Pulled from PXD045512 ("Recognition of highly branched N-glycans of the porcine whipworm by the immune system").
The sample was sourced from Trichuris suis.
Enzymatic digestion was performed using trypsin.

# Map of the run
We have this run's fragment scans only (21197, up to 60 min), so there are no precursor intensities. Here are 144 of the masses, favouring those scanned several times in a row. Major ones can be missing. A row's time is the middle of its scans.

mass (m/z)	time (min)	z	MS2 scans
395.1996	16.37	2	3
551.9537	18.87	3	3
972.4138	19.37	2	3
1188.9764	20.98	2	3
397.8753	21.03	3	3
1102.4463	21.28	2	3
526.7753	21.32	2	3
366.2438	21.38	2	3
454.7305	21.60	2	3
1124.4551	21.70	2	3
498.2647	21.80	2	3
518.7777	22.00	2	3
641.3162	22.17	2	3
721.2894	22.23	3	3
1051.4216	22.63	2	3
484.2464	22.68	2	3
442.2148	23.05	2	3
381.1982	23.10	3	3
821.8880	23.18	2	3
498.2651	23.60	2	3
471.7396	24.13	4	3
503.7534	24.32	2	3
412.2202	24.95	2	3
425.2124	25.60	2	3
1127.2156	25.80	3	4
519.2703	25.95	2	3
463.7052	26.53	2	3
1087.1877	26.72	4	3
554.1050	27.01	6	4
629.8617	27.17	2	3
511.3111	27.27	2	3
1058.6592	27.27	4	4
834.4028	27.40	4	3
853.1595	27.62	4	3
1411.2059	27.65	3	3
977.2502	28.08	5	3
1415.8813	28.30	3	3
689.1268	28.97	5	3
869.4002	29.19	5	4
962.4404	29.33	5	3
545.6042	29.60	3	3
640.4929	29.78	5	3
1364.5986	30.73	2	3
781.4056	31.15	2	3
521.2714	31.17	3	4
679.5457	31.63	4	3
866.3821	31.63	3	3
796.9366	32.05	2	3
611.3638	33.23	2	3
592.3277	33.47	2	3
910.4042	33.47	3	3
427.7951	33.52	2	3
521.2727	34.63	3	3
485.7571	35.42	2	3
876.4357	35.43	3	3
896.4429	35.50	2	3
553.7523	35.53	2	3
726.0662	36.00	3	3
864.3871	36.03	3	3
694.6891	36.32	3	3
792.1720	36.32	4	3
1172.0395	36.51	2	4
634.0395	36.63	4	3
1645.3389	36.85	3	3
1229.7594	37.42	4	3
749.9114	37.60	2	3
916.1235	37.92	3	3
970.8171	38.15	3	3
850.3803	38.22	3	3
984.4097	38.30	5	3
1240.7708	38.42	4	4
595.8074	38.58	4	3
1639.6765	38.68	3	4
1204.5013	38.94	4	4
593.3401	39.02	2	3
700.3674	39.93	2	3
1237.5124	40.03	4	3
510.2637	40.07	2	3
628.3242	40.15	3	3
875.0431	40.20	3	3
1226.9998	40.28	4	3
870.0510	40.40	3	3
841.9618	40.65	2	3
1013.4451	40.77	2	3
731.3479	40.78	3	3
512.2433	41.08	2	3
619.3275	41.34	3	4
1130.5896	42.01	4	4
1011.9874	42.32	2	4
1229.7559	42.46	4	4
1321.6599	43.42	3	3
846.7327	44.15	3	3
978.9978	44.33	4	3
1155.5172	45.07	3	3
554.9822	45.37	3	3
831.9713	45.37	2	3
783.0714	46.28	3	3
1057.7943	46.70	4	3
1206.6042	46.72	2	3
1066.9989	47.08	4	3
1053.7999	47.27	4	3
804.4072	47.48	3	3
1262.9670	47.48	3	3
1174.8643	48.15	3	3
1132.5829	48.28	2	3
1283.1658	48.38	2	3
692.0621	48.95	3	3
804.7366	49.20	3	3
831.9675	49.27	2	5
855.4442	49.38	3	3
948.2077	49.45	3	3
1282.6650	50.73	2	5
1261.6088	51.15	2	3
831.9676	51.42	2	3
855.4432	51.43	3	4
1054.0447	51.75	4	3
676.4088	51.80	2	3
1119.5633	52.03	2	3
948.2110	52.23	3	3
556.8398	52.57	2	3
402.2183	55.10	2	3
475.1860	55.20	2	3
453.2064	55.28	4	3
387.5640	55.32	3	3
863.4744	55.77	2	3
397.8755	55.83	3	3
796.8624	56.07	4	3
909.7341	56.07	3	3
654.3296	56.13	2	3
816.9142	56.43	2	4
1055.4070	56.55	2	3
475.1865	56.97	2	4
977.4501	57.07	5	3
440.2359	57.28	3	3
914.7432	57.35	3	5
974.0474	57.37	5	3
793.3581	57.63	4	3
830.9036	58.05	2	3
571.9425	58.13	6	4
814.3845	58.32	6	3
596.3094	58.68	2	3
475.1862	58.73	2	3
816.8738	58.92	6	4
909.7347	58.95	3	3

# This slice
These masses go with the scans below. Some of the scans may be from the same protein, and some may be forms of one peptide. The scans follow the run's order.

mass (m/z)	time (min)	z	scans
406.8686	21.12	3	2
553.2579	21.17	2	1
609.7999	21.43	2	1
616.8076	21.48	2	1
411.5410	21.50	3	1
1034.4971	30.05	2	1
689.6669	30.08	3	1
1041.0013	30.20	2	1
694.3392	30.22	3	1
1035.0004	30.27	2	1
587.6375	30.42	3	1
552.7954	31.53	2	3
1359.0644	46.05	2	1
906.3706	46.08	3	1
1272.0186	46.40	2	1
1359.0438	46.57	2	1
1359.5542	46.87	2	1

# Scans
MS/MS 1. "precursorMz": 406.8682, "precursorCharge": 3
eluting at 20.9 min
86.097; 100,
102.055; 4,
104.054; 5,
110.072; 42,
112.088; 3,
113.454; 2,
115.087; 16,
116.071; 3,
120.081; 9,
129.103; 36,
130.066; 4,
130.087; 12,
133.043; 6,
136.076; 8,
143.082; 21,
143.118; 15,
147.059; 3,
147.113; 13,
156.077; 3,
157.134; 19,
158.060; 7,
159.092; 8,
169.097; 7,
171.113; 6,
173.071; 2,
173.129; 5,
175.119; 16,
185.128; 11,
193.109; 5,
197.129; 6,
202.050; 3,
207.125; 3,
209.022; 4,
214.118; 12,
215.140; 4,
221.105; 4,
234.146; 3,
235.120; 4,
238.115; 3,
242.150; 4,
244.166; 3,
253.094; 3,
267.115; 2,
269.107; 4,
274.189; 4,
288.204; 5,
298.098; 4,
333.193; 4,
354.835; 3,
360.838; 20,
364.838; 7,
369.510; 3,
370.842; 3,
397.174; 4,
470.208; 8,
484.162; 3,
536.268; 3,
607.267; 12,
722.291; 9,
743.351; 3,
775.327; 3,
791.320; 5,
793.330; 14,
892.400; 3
Top candidate: IAAAVADHC[Carbamidomethyl]YK
Certainty: 99%
Next best: none
Peaks accounted for: 147.113 (y1), 470.208 (y3), 607.267 (y4), 722.291 (y5), 793.330 (y6), 892.400 (y7), 185.128 (b2), 129.103 (y1-H2O), 130.087 (y1-NH3), 775.327 (y6-H2O), 157.134 (a2), 115.087 (internal AA-CO), 143.082 (internal AA), 143.118 (internal AV-CO), 171.113 (internal AV), 214.118 (internal AAA), 242.150 (internal AAV), 253.094 (internal DH), 298.098 (internal HC[Carbamidomethyl]), 484.162 (internal ADHC[Carbamidomethyl]), 86.097 (immonium L/I), 110.072 (immonium H), 133.043 (immonium C(cam)), 136.076 (immonium Y)

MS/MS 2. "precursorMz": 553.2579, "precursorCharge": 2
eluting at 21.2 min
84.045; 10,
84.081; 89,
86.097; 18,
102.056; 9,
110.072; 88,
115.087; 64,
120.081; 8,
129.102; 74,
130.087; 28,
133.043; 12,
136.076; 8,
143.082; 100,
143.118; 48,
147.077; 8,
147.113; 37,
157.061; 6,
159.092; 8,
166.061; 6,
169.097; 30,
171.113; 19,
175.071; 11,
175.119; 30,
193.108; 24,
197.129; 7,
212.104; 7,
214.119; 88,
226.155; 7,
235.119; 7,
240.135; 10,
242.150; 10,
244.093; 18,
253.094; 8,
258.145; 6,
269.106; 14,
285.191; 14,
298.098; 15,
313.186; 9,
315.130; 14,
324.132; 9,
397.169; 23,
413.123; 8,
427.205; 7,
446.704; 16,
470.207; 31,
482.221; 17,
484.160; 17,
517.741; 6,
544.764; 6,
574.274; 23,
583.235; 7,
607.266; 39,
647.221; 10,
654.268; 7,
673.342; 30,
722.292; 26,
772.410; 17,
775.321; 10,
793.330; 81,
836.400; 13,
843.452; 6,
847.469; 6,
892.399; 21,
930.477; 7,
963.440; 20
Compared with scan 1, this peptide measures about 113.08 Da lighter. The peaks in common include scan 1's y1, y3, y4, y5, y6 and y7.
Top candidate: AAAVADHC[Carbamidomethyl]YK
Certainty: 99%
Next best: none
Peaks accounted for: 147.113 (y1), 470.207 (y3), 607.266 (y4), 722.292 (y5), 793.330 (y6), 397.169 (y6++), 892.399 (y7), 446.704 (y7++), 963.440 (y8), 482.221 (y8++), 517.741 (y9++), 143.082 (b2), 214.119 (b3), 313.186 (b4), 129.102 (y1-H2O), 130.087 (y1-NH3), 775.321 (y6-H2O), 115.087 (a2), 285.191 (a4), 143.118 (internal AV-CO), 171.113 (internal AV), 242.150 (internal AAV), 253.094 (internal DH), 298.098 (internal HC[Carbamidomethyl]), 324.132 (internal ADH), 413.123 (internal DHC[Carbamidomethyl]), 484.160 (internal ADHC[Carbamidomethyl]), 84.081 (immonium K-NH3), 110.072 (immonium H), 133.043 (immonium C(cam)), 136.076 (immonium Y)

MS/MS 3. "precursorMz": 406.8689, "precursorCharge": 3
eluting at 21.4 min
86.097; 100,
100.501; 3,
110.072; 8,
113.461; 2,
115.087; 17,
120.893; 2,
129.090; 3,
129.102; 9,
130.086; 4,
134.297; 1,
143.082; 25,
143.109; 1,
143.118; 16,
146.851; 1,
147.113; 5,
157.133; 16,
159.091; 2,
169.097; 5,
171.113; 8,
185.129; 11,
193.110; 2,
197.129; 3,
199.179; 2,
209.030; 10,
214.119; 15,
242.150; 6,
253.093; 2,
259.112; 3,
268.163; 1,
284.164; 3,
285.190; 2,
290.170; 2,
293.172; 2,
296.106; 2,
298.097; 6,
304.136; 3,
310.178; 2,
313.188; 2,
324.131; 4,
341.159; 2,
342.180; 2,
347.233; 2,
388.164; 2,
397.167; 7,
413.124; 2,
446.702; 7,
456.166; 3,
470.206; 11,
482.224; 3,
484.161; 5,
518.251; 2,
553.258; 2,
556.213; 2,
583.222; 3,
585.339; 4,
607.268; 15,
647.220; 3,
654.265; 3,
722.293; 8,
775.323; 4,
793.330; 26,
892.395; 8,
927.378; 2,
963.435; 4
The same precursor as scan 1. Recurring here: scan 1's b2, y1, y3, y4, y5, y6 and y7.
Top candidate: IAAAVADHC[Carbamidomethyl]YK
Certainty: 99%
Next best: none
Peaks accounted for: 147.113 (y1), 310.178 (y2), 470.206 (y3), 607.268 (y4), 304.136 (y4++), 722.293 (y5), 793.330 (y6), 397.167 (y6++), 892.395 (y7), 446.702 (y7++), 963.435 (y8), 482.224 (y8++), 553.258 (y10++), 185.129 (b2), 129.102 (y1-H2O), 130.086 (y1-NH3), 775.323 (y6-H2O), 388.164 (y6-H2O++), 157.133 (a2), 115.087 (internal AA-CO), 143.082 (internal AA), 143.118 (internal AV-CO), 171.113 (internal AV), 214.119 (internal AAA), 242.150 (internal AAV), 253.093 (internal DH), 298.097 (internal HC[Carbamidomethyl]), 313.188 (internal AAAV), 324.131 (internal ADH), 413.124 (internal DHC[Carbamidomethyl]), 484.161 (internal ADHC[Carbamidomethyl]), 86.097 (immonium L/I), 110.072 (immonium H)

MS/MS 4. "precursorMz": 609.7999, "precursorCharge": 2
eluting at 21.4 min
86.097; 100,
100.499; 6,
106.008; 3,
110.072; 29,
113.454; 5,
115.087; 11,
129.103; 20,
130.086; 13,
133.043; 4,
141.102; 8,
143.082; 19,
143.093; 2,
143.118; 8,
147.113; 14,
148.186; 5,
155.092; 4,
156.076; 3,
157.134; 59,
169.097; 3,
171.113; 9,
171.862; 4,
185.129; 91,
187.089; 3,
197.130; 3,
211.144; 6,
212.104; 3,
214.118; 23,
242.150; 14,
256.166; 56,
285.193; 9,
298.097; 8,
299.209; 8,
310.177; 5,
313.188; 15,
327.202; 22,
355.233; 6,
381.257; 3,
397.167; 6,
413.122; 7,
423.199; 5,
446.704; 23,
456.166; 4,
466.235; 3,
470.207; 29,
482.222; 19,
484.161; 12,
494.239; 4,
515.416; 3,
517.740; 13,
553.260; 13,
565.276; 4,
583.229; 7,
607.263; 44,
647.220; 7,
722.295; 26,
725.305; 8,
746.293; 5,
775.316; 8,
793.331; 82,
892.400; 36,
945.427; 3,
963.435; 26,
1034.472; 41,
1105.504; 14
The same neutral mass as scan 3, in a different charge state and at about the same time. The peaks in common include that scan's y5, y6, y6++, y7, y7++, y8, y8++ and y10++.
Top candidate: IAAAVADHC[Carbamidomethyl]YK
Certainty: 99%
Next best: none
Peaks accounted for: 147.113 (y1), 310.177 (y2), 470.207 (y3), 607.263 (y4), 722.295 (y5), 793.331 (y6), 397.167 (y6++), 892.400 (y7), 446.704 (y7++), 963.435 (y8), 482.222 (y8++), 1034.472 (y9), 517.740 (y9++), 1105.504 (y10), 553.260 (y10++), 185.129 (b2), 256.166 (b3), 327.202 (b4), 129.103 (y1-H2O), 130.086 (y1-NH3), 775.316 (y6-H2O), 945.427 (y8-H2O), 157.134 (a2), 299.209 (a4), 115.087 (internal AA-CO), 143.082 (internal AA), 143.118 (internal AV-CO), 171.113 (internal AV), 214.118 (internal AAA), 242.150 (internal AAV), 298.097 (internal HC[Carbamidomethyl]), 313.188 (internal AAAV), 413.122 (internal DHC[Carbamidomethyl]), 423.199 (internal VADH), 484.161 (internal ADHC[Carbamidomethyl]), 86.097 (immonium L/I), 110.072 (immonium H), 133.043 (immonium C(cam))

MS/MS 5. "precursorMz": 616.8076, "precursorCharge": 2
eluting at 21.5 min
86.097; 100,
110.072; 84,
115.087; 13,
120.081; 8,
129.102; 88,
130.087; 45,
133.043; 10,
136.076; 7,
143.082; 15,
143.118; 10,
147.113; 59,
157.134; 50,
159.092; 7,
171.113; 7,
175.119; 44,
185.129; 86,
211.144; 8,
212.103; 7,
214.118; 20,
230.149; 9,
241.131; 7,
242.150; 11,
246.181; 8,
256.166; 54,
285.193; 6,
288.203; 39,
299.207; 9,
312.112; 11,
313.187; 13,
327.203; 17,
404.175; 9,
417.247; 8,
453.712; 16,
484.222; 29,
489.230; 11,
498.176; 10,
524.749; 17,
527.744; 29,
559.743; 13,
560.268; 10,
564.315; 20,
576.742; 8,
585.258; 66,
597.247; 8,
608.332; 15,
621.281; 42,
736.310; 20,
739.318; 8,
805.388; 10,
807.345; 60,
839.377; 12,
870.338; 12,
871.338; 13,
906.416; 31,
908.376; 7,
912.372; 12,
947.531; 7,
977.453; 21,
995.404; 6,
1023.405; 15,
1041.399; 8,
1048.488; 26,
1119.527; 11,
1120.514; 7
Compared with scan 4, this peptide measures about 14.02 Da heavier. The peaks in common include scan 4's b2, b3, b4 and y1. Moved by the same mass, divided by the ion's charge: scan 4's y3 to 484.222, y4 to 621.281, y5 to 736.310, y6 to 807.345, y6++ to 404.175.
Top candidate: IAAAVADHC[Propionamide]YK
Certainty: 75%
Next best: none
Peaks accounted for: 147.113 (y1), 484.222 (y3), 621.281 (y4), 736.310 (y5), 807.345 (y6), 404.175 (y6++), 906.416 (y7), 453.712 (y7++), 977.453 (y8), 489.230 (y8++), 1048.488 (y9), 524.749 (y9++), 1119.527 (y10), 560.268 (y10++), 185.129 (b2), 256.166 (b3), 327.203 (b4), 129.102 (y1-H2O), 130.087 (y1-NH3), 157.134 (a2), 299.207 (a4), 115.087 (internal AA-CO), 143.082 (internal AA), 143.118 (internal AV-CO), 171.113 (internal AV), 214.118 (internal AAA), 242.150 (internal AAV), 312.112 (internal HC[Propionamide]), 313.187 (internal AAAV), 498.176 (internal ADHC[Propionamide]), 86.097 (immonium L/I), 110.072 (immonium H), 136.076 (immonium Y)

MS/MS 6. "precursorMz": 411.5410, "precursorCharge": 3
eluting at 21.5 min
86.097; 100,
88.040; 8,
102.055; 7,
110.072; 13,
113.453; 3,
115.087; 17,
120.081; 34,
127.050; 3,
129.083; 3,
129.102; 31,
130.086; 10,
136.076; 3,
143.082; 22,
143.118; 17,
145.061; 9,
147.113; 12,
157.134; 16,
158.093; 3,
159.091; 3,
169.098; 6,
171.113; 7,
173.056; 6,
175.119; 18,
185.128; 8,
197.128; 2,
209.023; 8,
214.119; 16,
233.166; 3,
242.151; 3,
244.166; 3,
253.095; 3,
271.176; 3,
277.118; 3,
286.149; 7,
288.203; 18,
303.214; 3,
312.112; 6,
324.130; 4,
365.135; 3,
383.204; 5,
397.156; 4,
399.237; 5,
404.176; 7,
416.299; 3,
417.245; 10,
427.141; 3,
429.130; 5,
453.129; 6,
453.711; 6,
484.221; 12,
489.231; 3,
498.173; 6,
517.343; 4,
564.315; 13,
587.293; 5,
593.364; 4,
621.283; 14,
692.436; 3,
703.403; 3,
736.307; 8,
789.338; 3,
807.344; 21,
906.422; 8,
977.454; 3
Compared with scan 4, this peptide measures about 14.02 Da heavier. Shared peaks include that scan's b2 and y1. Shifted by that mass, divided by the ion's charge: that scan's y3 to 484.221, y4 to 621.283, y5 to 736.307, y6 to 807.344, y6++ to 404.176.
Top candidate: IAAAVADHC[Propionamide]YK
Certainty: 75%
Next best: none
Peaks accounted for: 147.113 (y1), 484.221 (y3), 621.283 (y4), 736.307 (y5), 807.344 (y6), 404.176 (y6++), 906.422 (y7), 453.711 (y7++), 977.454 (y8), 489.231 (y8++), 185.128 (b2), 129.102 (y1-H2O), 130.086 (y1-NH3), 789.338 (y6-H2O), 157.134 (a2), 115.087 (internal AA-CO), 143.082 (internal AA), 143.118 (internal AV-CO), 171.113 (internal AV), 214.119 (internal AAA), 242.151 (internal AAV), 253.095 (internal DH), 312.112 (internal HC[Propionamide]), 324.130 (internal ADH), 427.141 (internal DHC[Propionamide]), 498.173 (internal ADHC[Propionamide]), 86.097 (immonium L/I), 88.040 (immonium D), 110.072 (immonium H), 136.076 (immonium Y)

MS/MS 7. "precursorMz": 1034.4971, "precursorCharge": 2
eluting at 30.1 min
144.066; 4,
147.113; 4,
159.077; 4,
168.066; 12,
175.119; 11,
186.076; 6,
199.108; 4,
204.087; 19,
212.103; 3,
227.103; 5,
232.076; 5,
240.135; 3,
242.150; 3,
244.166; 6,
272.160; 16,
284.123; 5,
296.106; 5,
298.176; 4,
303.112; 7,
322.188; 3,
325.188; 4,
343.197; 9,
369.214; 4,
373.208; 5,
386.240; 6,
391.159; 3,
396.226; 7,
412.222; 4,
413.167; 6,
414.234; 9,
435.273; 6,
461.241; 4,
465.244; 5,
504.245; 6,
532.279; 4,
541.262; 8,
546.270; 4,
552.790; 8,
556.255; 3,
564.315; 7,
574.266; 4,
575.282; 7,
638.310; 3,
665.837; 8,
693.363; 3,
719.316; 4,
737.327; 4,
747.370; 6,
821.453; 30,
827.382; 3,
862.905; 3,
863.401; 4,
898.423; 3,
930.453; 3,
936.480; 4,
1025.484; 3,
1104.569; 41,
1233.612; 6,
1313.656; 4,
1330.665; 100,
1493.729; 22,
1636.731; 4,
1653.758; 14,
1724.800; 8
Top candidate: TGLAAC[Carbamidomethyl]YPEPADKEEFIR picked at isotope +1
Certainty: 99%
Next best: none
Peaks accounted for: 175.119 (y1), 435.273 (y3), 564.315 (y4), 693.363 (y5), 821.453 (y6), 936.480 (y7), 1104.569 (y9), 552.790 (y9++), 1233.612 (y10), 1330.665 (y11), 665.837 (y11++), 1493.729 (y12), 747.370 (y12++), 1653.758 (y13), 827.382 (y13++), 1724.800 (y14), 862.905 (y14++), 898.423 (y15++), 159.077 (b2), 272.160 (b3), 343.197 (b4), 414.234 (b5), 574.266 (b6), 737.327 (b7), 1636.731 (y13-NH3), 325.188 (b4-H2O), 396.226 (b5-H2O), 556.255 (b6-H2O), 719.316 (b7-H2O), 244.166 (a3), 386.240 (a5), 546.270 (a6), 1025.484 (precursor-NH3++), 199.108 (internal PE-CO), 227.103 (internal PE), 232.076 (internal AC[Carbamidomethyl]), 242.150 (internal GLA), 284.123 (internal PAD), 303.112 (internal AAC[Carbamidomethyl]), 412.222 (internal PADK), 413.167 (internal EPAD), 541.262 (internal PADKE), 863.401 (y14++ M+1)

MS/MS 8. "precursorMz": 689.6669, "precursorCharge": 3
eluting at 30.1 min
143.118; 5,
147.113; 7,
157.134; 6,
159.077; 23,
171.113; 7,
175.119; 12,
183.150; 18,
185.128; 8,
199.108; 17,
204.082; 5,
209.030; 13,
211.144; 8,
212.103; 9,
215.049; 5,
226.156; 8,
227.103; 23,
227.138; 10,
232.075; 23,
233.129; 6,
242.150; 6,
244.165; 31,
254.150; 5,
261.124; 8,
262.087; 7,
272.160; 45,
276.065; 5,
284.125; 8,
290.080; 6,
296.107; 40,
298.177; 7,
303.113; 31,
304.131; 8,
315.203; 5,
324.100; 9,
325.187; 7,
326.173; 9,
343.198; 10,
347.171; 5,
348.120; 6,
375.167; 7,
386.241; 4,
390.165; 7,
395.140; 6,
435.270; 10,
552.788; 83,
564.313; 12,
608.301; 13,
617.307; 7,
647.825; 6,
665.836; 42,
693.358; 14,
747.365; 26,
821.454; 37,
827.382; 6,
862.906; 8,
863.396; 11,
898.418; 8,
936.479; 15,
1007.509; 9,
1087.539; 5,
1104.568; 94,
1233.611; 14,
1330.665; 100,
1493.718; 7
Top candidate: TGLAAC[Carbamidomethyl]YPEPADKEEFIR
Certainty: 99%
Next best: none
Peaks accounted for: 175.119 (y1), 435.270 (y3), 564.313 (y4), 693.358 (y5), 821.454 (y6), 936.479 (y7), 1007.509 (y8), 1104.568 (y9), 552.788 (y9++), 1233.611 (y10), 617.307 (y10++), 1330.665 (y11), 665.836 (y11++), 1493.718 (y12), 747.365 (y12++), 827.382 (y13++), 862.906 (y14++), 898.418 (y15++), 159.077 (b2), 272.160 (b3), 343.198 (b4), 1087.539 (y9-NH3), 608.301 (y10-H2O++), 254.150 (b3-H2O), 325.187 (b4-H2O), 244.165 (a3), 315.203 (a4), 143.118 (internal GL-CO), 157.134 (internal LA-CO), 171.113 (internal GL), 185.128 (internal LA), 199.108 (internal PE-CO), 204.082 (internal AC[Carbamidomethyl]-CO), 227.103 (internal PE), 232.075 (internal AC[Carbamidomethyl]), 233.129 (internal YP-CO), 242.150 (internal GLA), 261.124 (internal YP), 284.125 (internal PAD), 296.107 (internal C[Carbamidomethyl]Y-CO), 303.113 (internal AAC[Carbamidomethyl]), 324.100 (internal C[Carbamidomethyl]Y), 390.165 (internal YPE), 395.140 (internal AC[Carbamidomethyl]Y)

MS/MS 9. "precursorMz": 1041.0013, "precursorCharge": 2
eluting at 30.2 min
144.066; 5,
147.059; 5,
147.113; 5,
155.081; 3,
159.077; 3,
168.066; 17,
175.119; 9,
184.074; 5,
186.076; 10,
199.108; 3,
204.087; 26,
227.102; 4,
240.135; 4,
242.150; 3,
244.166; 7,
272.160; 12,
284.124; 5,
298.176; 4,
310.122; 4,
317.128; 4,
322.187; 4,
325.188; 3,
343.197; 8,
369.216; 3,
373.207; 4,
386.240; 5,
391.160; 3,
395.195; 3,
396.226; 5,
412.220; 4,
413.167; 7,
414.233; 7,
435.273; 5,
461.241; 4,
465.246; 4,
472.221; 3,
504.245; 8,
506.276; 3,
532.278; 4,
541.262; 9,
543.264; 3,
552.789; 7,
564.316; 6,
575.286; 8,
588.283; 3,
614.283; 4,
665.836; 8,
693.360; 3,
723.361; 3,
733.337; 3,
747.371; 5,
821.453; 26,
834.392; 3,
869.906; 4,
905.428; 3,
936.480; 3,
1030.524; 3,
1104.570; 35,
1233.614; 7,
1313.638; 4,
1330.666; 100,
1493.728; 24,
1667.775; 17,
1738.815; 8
Compared with scan 8, this peptide measures about 14.01 Da heavier. Recurring here: that scan's y7, y9, y9++, y10, y11, y11++, y12 and y12++. Shifted by that mass, divided by the ion's charge: that scan's y13++ to 834.392, y14++ to 869.906, y15++ to 905.428.
Top candidate: TGLAAC[Propionamide]YPEPADKEEFIR
Certainty: 90%
Next best: none
Peaks accounted for: 175.119 (y1), 435.273 (y3), 564.316 (y4), 693.360 (y5), 821.453 (y6), 936.480 (y7), 1104.570 (y9), 552.789 (y9++), 1233.614 (y10), 1330.666 (y11), 665.836 (y11++), 1493.728 (y12), 747.371 (y12++), 1667.775 (y13), 834.392 (y13++), 1738.815 (y14), 869.906 (y14++), 905.428 (y15++), 159.077 (b2), 272.160 (b3), 343.197 (b4), 414.233 (b5), 588.283 (b6), 1313.638 (y11-NH3), 325.188 (b4-H2O), 396.226 (b5-H2O), 733.337 (b7-H2O), 244.166 (a3), 386.240 (a5), 199.108 (internal PE-CO), 227.102 (internal PE), 242.150 (internal GLA), 284.124 (internal PAD), 317.128 (internal AAC[Propionamide]), 395.195 (internal PEPA), 412.220 (internal PADK), 413.167 (internal EPAD), 541.262 (internal PADKE)

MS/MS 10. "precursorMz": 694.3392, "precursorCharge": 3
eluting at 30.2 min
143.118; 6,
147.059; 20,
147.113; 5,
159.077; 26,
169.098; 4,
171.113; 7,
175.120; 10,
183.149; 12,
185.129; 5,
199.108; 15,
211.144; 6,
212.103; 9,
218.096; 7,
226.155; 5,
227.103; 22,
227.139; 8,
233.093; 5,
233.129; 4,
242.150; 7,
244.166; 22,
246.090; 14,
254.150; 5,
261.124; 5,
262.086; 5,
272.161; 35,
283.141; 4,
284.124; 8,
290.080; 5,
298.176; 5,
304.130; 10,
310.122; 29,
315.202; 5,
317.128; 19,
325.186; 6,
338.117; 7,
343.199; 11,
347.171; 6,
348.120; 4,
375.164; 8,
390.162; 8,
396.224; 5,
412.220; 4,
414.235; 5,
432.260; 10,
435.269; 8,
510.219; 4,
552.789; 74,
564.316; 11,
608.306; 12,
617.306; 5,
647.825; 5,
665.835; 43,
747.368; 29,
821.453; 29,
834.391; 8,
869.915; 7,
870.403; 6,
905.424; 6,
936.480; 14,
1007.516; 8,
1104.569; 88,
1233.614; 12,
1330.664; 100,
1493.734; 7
Same neutral mass as scan 9, at another charge and at about the same time. The peaks in common include scan 9's y10, y11, y11++, y12, y12++, y13++, y14++ and y15++.
Top candidate: TGLAAC[Propionamide]YPEPADKEEFIR
Certainty: 90%
Next best: none
Peaks accounted for: 175.120 (y1), 435.269 (y3), 564.316 (y4), 821.453 (y6), 936.480 (y7), 1007.516 (y8), 1104.569 (y9), 552.789 (y9++), 1233.614 (y10), 617.306 (y10++), 1330.664 (y11), 665.835 (y11++), 1493.734 (y12), 747.368 (y12++), 834.391 (y13++), 869.915 (y14++), 905.424 (y15++), 159.077 (b2), 272.161 (b3), 343.199 (b4), 414.235 (b5), 608.306 (y10-H2O++), 254.150 (b3-H2O), 325.186 (b4-H2O), 396.224 (b5-H2O), 244.166 (a3), 315.202 (a4), 143.118 (internal GL-CO), 169.098 (internal PA), 171.113 (internal GL), 185.129 (internal LA), 199.108 (internal PE-CO), 218.096 (internal AC[Propionamide]-CO), 227.103 (internal PE), 233.129 (internal YP-CO), 242.150 (internal GLA), 246.090 (internal AC[Propionamide]), 261.124 (internal YP), 284.124 (internal PAD), 310.122 (internal C[Propionamide]Y-CO), 317.128 (internal AAC[Propionamide]), 338.117 (internal C[Propionamide]Y), 412.220 (internal PADK), 510.219 (internal PEPAD)

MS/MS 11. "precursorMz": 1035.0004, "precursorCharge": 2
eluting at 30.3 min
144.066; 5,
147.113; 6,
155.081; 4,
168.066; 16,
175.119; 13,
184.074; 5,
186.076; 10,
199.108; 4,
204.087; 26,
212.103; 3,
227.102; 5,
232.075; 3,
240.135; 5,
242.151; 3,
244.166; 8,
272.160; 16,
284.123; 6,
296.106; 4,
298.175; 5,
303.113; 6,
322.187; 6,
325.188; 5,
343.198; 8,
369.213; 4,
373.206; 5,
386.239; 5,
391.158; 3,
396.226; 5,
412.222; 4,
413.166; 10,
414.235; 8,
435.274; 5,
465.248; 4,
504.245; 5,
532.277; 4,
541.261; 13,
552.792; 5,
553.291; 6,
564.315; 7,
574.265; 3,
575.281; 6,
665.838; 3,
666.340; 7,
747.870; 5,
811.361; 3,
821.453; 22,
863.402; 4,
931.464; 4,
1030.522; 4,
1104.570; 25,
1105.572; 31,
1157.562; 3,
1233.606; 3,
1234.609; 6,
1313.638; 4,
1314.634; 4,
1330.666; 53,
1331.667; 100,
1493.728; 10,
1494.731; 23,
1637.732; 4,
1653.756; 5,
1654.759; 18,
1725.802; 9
Top candidate: TGLAAC[Carbamidomethyl]YPEPADKEEFIR picked at isotope +2
Certainty: 99%
Next best: none
Peaks accounted for: 175.119 (y1), 435.274 (y3), 564.315 (y4), 821.453 (y6), 1104.570 (y9), 552.792 (y9++), 1233.606 (y10), 1330.666 (y11), 665.838 (y11++), 1493.728 (y12), 1653.756 (y13), 272.160 (b3), 343.198 (b4), 414.235 (b5), 574.265 (b6), 1313.638 (y11-NH3), 325.188 (b4-H2O), 396.226 (b5-H2O), 244.166 (a3), 386.239 (a5), 242.151 (internal GLA), 284.123 (internal PAD), 303.113 (internal AAC[Carbamidomethyl]), 412.222 (internal PADK), 413.166 (internal EPAD), 541.261 (internal PADKE), 553.291 (y9++ M+1), 666.340 (y11++ M+1), 1105.572 (y9 M+1), 1234.609 (y10 M+1), 1314.634 (y11-NH3 M+1), 1331.667 (y11 M+1), 1494.731 (y12 M+1), 1654.759 (y13 M+1)

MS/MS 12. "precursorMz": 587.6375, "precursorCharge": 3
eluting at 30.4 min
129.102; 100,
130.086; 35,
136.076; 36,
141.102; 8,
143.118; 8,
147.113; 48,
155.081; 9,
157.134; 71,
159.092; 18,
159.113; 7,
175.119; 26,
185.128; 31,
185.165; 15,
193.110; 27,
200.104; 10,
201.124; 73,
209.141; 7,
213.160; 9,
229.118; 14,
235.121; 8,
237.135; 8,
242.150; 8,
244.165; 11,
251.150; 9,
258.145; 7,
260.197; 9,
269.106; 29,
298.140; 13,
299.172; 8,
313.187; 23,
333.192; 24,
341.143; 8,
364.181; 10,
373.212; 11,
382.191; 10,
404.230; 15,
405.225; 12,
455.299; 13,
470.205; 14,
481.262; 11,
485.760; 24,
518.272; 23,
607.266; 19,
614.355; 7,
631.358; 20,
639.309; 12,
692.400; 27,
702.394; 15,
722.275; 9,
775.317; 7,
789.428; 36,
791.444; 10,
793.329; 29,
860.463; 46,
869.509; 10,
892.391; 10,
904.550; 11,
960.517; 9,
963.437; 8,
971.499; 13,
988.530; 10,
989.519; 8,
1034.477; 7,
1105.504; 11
Relative to scan 4, this peptide measures about 542.31 Da heavier. The peaks in common include that scan's y1, y3, y4, y6, y7, y8, y9 and y10. Shifted by that mass: scan 4's b4 to 869.509 (b9 here).
Top candidate: DISVKIAAAVADHC[Carbamidomethyl]YK
Certainty: 99%
Next best: none
Peaks accounted for: 147.113 (y1), 470.205 (y3), 607.266 (y4), 793.329 (y6), 892.391 (y7), 963.437 (y8), 1034.477 (y9), 1105.504 (y10), 229.118 (b2), 869.509 (b9), 129.102 (y1-H2O), 130.086 (y1-NH3), 775.317 (y6-H2O), 298.140 (b3-H2O), 201.124 (a2), 242.150 (internal AAV), 313.187 (internal AAAV), 136.076 (immonium Y)

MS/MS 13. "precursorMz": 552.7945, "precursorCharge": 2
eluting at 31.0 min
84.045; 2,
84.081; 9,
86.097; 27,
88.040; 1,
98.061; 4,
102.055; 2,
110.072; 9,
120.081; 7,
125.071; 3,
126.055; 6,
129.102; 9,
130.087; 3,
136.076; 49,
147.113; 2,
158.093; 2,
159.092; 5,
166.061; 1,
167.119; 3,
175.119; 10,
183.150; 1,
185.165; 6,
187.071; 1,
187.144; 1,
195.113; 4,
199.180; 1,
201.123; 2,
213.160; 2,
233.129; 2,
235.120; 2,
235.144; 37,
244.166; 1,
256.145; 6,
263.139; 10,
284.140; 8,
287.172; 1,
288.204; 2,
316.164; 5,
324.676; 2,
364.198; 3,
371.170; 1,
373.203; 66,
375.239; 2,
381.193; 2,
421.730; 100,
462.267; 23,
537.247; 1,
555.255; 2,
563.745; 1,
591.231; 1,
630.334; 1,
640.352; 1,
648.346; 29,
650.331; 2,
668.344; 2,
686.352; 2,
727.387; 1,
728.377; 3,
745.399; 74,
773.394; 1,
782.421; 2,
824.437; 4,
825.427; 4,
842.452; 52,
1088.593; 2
Top candidate: VYPPWSSIR
Certainty: 99%
Next best: none
Peaks accounted for: 175.119 (y1), 288.204 (y2), 375.239 (y3), 462.267 (y4), 648.346 (y5), 324.676 (y5++), 745.399 (y6), 373.203 (y6++), 842.452 (y7), 421.730 (y7++), 263.139 (b2), 158.093 (y1-NH3), 630.334 (y5-H2O), 316.164 (y5-NH3++), 727.387 (y6-H2O), 728.377 (y6-NH3), 364.198 (y6-H2O++), 824.437 (y7-H2O), 825.427 (y7-NH3), 235.144 (a2), 167.119 (internal PP-CO), 195.113 (internal PP), 201.123 (internal SI), 256.145 (internal PW-CO), 284.140 (internal PW), 371.170 (internal PWS), 381.193 (internal PPW), 555.255 (internal PPWSS), 668.344 (internal PPWSSI), 86.097 (immonium L/I), 136.076 (immonium Y), 159.092 (immonium W)

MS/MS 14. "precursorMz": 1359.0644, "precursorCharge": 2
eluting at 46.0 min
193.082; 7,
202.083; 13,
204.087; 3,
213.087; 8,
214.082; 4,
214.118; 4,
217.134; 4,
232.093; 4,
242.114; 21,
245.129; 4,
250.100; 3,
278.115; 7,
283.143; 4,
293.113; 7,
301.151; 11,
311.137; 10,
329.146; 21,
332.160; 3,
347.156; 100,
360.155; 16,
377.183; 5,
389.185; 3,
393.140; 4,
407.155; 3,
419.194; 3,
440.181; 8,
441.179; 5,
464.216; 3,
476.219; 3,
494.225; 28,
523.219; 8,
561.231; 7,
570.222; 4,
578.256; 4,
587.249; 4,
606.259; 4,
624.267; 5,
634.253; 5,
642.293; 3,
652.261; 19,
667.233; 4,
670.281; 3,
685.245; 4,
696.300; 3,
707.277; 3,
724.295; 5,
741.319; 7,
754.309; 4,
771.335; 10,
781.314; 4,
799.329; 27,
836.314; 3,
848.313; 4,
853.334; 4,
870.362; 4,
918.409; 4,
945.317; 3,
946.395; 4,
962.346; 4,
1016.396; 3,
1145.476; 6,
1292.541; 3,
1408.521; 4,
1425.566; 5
Top candidate: SNVYNYEYDNYFPDFYEFPGSS
Certainty: 90%
Next best: none
Peaks accounted for: 193.082 (y2), 347.156 (y4), 494.225 (y5), 1145.476 (y10), 1292.541 (y11), 202.083 (b2), 301.151 (b3), 464.216 (b4), 578.256 (b5), 741.319 (b6), 870.362 (b7), 1425.566 (b11), 232.093 (y3-H2O), 329.146 (y4-H2O), 476.219 (y5-H2O), 283.143 (b3-H2O), 561.231 (b5-NH3), 724.295 (b6-NH3), 853.334 (b7-NH3), 1016.396 (b8-NH3), 1408.521 (b11-NH3), 213.087 (internal PD), 214.118 (internal NV), 217.134 (internal FP-CO), 242.114 (internal PGS), 245.129 (internal FP), 278.115 (internal YN), 293.113 (internal YE), 311.137 (internal YF), 360.155 (internal FPD), 377.183 (internal NVY), 389.185 (internal FPGS), 393.140 (internal YDN), 407.155 (internal NYE), 440.181 (internal FYE), 441.179 (internal YNY), 523.219 (internal YFPD), 570.222 (internal YNYE), 587.249 (internal FYEF), 652.261 (internal PDFYE), 799.329 (internal PDFYEF)

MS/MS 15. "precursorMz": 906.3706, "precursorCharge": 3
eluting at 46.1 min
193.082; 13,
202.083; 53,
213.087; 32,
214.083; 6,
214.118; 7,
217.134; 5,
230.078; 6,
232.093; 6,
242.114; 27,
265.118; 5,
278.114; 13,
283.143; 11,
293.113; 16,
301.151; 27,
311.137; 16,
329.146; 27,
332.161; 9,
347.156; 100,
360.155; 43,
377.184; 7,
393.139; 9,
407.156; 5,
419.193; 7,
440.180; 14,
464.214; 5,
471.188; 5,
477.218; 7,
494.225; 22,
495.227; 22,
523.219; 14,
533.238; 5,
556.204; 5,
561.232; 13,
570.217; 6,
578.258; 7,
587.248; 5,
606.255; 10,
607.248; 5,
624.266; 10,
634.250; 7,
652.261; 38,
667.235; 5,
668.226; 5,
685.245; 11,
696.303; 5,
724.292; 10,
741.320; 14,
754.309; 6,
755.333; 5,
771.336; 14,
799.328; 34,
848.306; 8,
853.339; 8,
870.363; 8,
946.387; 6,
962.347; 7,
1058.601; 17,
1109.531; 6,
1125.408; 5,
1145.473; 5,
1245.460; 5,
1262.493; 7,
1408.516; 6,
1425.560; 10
Same neutral mass as scan 14, in a different charge state and at about the same time. The peaks in common include that scan's b5, b6, b7, b11, y2, y4, y5 and y10.
Top candidate: SNVYNYEYDNYFPDFYEFPGSS
Certainty: 99%
Next best: none
Peaks accounted for: 193.082 (y2), 347.156 (y4), 494.225 (y5), 1145.473 (y10), 202.083 (b2), 301.151 (b3), 464.214 (b4), 578.258 (b5), 741.320 (b6), 870.363 (b7), 1262.493 (b10), 1425.560 (b11), 232.093 (y3-H2O), 329.146 (y4-H2O), 283.143 (b3-H2O), 561.232 (b5-NH3), 724.292 (b6-NH3), 853.339 (b7-NH3), 1245.460 (b10-NH3), 213.087 (internal PD), 214.118 (internal NV), 230.078 (internal DN), 242.114 (internal PGS), 265.118 (internal YE-CO), 278.114 (internal YN), 293.113 (internal YE), 311.137 (internal YF), 360.155 (internal FPD), 377.184 (internal NVY), 393.139 (internal YDN), 407.156 (internal NYE), 440.180 (internal FYE), 523.219 (internal YFPD), 556.204 (internal YDNY), 570.217 (internal YNYE), 587.248 (internal FYEF), 652.261 (internal PDFYE), 799.328 (internal PDFYEF)

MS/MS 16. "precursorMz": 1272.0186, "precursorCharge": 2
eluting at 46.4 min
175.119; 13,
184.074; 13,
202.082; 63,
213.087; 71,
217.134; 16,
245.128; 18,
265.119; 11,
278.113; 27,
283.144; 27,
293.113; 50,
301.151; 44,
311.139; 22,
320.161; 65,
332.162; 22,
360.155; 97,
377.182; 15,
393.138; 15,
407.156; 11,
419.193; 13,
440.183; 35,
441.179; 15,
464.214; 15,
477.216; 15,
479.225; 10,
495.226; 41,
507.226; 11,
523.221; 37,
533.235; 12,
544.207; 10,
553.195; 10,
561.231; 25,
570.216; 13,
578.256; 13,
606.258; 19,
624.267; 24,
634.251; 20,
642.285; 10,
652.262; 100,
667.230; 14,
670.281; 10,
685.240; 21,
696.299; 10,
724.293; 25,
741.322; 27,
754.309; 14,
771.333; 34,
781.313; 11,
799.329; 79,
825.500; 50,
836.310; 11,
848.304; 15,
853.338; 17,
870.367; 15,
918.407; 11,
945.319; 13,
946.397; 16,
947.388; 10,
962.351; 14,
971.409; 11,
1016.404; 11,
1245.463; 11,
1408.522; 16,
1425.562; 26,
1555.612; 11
Against scan 15, the neutral mass is about 174.07 Da lighter. The peaks in common include that scan's b2, b3, b4, b5, b6, b7 and b11. Moved by the same mass: that scan's y5 to 320.161 (y3 here), y10 to 971.409 (y8 here).
Top candidate: SNVYNYEYDNYFPDFYEFPG
Certainty: 90%
Next best: none
Peaks accounted for: 320.161 (y3), 971.409 (y8), 202.082 (b2), 301.151 (b3), 464.214 (b4), 578.256 (b5), 741.322 (b6), 870.367 (b7), 1425.562 (b11), 184.074 (b2-H2O), 283.144 (b3-H2O), 561.231 (b5-NH3), 724.293 (b6-NH3), 853.338 (b7-NH3), 1016.404 (b8-NH3), 1245.463 (b10-NH3), 1408.522 (b11-NH3), 1555.612 (b12-NH3), 360.155 (internal FPD), 377.182 (internal NVY), 393.138 (internal YDN), 407.156 (internal NYE), 440.183 (internal FYE), 441.179 (internal YNY), 507.226 (internal FPDF), 523.221 (internal YFPD), 570.216 (internal YNYE), 652.262 (internal PDFYE), 799.329 (internal PDFYEF)

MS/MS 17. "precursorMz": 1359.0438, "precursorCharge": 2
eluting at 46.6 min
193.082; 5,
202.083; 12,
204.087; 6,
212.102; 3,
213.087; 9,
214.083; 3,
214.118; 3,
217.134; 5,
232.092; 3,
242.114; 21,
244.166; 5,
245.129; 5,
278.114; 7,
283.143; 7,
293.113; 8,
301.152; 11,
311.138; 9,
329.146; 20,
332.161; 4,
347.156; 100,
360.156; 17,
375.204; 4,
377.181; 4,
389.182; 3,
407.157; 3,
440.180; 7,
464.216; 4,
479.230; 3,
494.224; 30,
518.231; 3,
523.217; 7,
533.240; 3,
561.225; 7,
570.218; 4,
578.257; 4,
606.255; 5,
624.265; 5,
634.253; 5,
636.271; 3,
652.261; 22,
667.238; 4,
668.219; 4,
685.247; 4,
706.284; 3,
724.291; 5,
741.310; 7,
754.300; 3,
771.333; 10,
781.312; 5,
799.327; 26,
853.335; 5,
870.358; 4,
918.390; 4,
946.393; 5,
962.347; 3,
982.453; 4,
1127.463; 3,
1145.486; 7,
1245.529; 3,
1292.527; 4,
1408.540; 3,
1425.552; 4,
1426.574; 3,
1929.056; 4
Same neutral mass as scan 15, at another charge and at about the same time. Recurring here: that scan's b5, b6, b7, b11, y2, y4, y5 and y10.
Top candidate: SNVYNYEYDNYFPDFYEFPGSS
Certainty: 90%
Next best: none
Peaks accounted for: 193.082 (y2), 347.156 (y4), 494.224 (y5), 1145.486 (y10), 1292.527 (y11), 202.083 (b2), 301.152 (b3), 464.216 (b4), 578.257 (b5), 741.310 (b6), 870.358 (b7), 1425.552 (b11), 232.092 (y3-H2O), 329.146 (y4-H2O), 1127.463 (y10-H2O), 283.143 (b3-H2O), 561.225 (b5-NH3), 724.291 (b6-NH3), 853.335 (b7-NH3), 1408.540 (b11-NH3), 213.087 (internal PD), 214.118 (internal NV), 217.134 (internal FP-CO), 242.114 (internal PGS), 245.129 (internal FP), 278.114 (internal YN), 293.113 (internal YE), 311.138 (internal YF), 360.156 (internal FPD), 377.181 (internal NVY), 389.182 (internal FPGS), 407.157 (internal NYE), 440.180 (internal FYE), 523.217 (internal YFPD), 570.218 (internal YNYE), 652.261 (internal PDFYE), 799.327 (internal PDFYEF)

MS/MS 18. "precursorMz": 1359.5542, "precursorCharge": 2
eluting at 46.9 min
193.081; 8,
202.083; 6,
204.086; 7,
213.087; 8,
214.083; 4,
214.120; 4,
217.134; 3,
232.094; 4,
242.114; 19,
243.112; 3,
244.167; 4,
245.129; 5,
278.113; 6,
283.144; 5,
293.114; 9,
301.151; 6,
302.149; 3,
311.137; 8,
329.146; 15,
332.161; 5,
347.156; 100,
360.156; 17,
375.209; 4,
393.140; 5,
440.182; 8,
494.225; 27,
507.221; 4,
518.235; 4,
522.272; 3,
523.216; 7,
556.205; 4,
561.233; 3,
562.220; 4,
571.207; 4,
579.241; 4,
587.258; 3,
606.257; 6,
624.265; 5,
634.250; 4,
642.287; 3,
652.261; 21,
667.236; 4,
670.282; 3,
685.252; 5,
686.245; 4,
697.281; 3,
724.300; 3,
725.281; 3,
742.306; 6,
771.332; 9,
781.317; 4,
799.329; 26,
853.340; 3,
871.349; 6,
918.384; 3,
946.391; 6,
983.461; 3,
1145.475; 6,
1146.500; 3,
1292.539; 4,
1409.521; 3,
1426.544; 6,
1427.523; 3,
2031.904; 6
Against scan 14, this peptide measures about 0.98 Da heavier. Shared peaks include scan 14's b2, b3, y2, y4, y5, y10 and y11. Shifted by that mass: scan 14's b5 to 579.241, b6 to 742.306, b7 to 871.349, b11 to 1426.544.
Top candidate: SNVYN[Deamidated]YEYDNYFPDFYEFPGSS
Certainty: 85%
Next best: none
Peaks accounted for: 193.081 (y2), 347.156 (y4), 494.225 (y5), 1145.475 (y10), 1292.539 (y11), 202.083 (b2), 301.151 (b3), 579.241 (b5), 742.306 (b6), 871.349 (b7), 1426.544 (b11), 232.094 (y3-H2O), 329.146 (y4-H2O), 283.144 (b3-H2O), 561.233 (b5-H2O), 562.220 (b5-NH3), 724.300 (b6-H2O), 725.281 (b6-NH3), 853.340 (b7-H2O), 1409.521 (b11-NH3), 213.087 (internal PD), 214.120 (internal NV), 217.134 (internal FP-CO), 242.114 (internal PGS), 245.129 (internal FP), 278.113 (internal NY), 293.114 (internal YE), 302.149 (internal FPG), 311.137 (internal YF), 360.156 (internal FPD), 393.140 (internal YDN), 440.182 (internal FYE), 507.221 (internal FPDF), 523.216 (internal YFPD), 556.205 (internal YDNY), 571.207 (internal YN[Deamidated]YE), 652.261 (internal PDFYE), 799.329 (internal PDFYEF)

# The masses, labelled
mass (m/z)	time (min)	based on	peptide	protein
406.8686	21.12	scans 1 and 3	IAAAVADHC[Carbamidomethyl]YK	Malic enzyme (A0A085NL52)
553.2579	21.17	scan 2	AAAVADHC[Carbamidomethyl]YK	Malic enzyme (A0A085NL52)
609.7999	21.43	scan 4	IAAAVADHC[Carbamidomethyl]YK	Malic enzyme (A0A085NL52)
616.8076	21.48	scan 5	IAAAVADHC[Propionamide]YK (uncertain)	Malic enzyme (A0A085NL52), if the peptide is right
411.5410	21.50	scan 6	IAAAVADHC[Propionamide]YK (uncertain)	Malic enzyme (A0A085NL52), if the peptide is right
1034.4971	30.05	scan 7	TGLAAC[Carbamidomethyl]YPEPADKEEFIR picked at isotope +1	Malic enzyme (A0A085NL52)
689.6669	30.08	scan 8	TGLAAC[Carbamidomethyl]YPEPADKEEFIR	Malic enzyme (A0A085NL52)
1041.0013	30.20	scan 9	TGLAAC[Propionamide]YPEPADKEEFIR	Malic enzyme (A0A085NL52)
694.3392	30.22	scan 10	TGLAAC[Propionamide]YPEPADKEEFIR	Malic enzyme (A0A085NL52)
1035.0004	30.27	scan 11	TGLAAC[Carbamidomethyl]YPEPADKEEFIR picked at isotope +2	Malic enzyme (A0A085NL52)
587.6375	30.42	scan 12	DISVKIAAAVADHC[Carbamidomethyl]YK	Malic enzyme (A0A085NL52)
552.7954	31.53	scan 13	VYPPWSSIR	Malic enzyme (A0A085NL52)
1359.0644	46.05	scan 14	SNVYNYEYDNYFPDFYEFPGSS	Malic enzyme (A0A085NL52)
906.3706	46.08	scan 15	SNVYNYEYDNYFPDFYEFPGSS	Malic enzyme (A0A085NL52)
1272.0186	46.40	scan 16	SNVYNYEYDNYFPDFYEFPG	Malic enzyme (A0A085NL52)
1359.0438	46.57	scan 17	SNVYNYEYDNYFPDFYEFPGSS	Malic enzyme (A0A085NL52)
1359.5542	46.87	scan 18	SNVYN[Deamidated]YEYDNYFPDFYEFPGSS	Malic enzyme (A0A085NL52)

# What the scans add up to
- Scans 1, 2, 3, 4, 7, 8, 9, 10, 11, 12, 13, 14, 15, 16, 17 and 18: 7 peptides of Malic enzyme (M514_03287, A0A085NL52). These scans cover residues 527-591 of its 591 residues. Scans 5 and 6 may belong here too.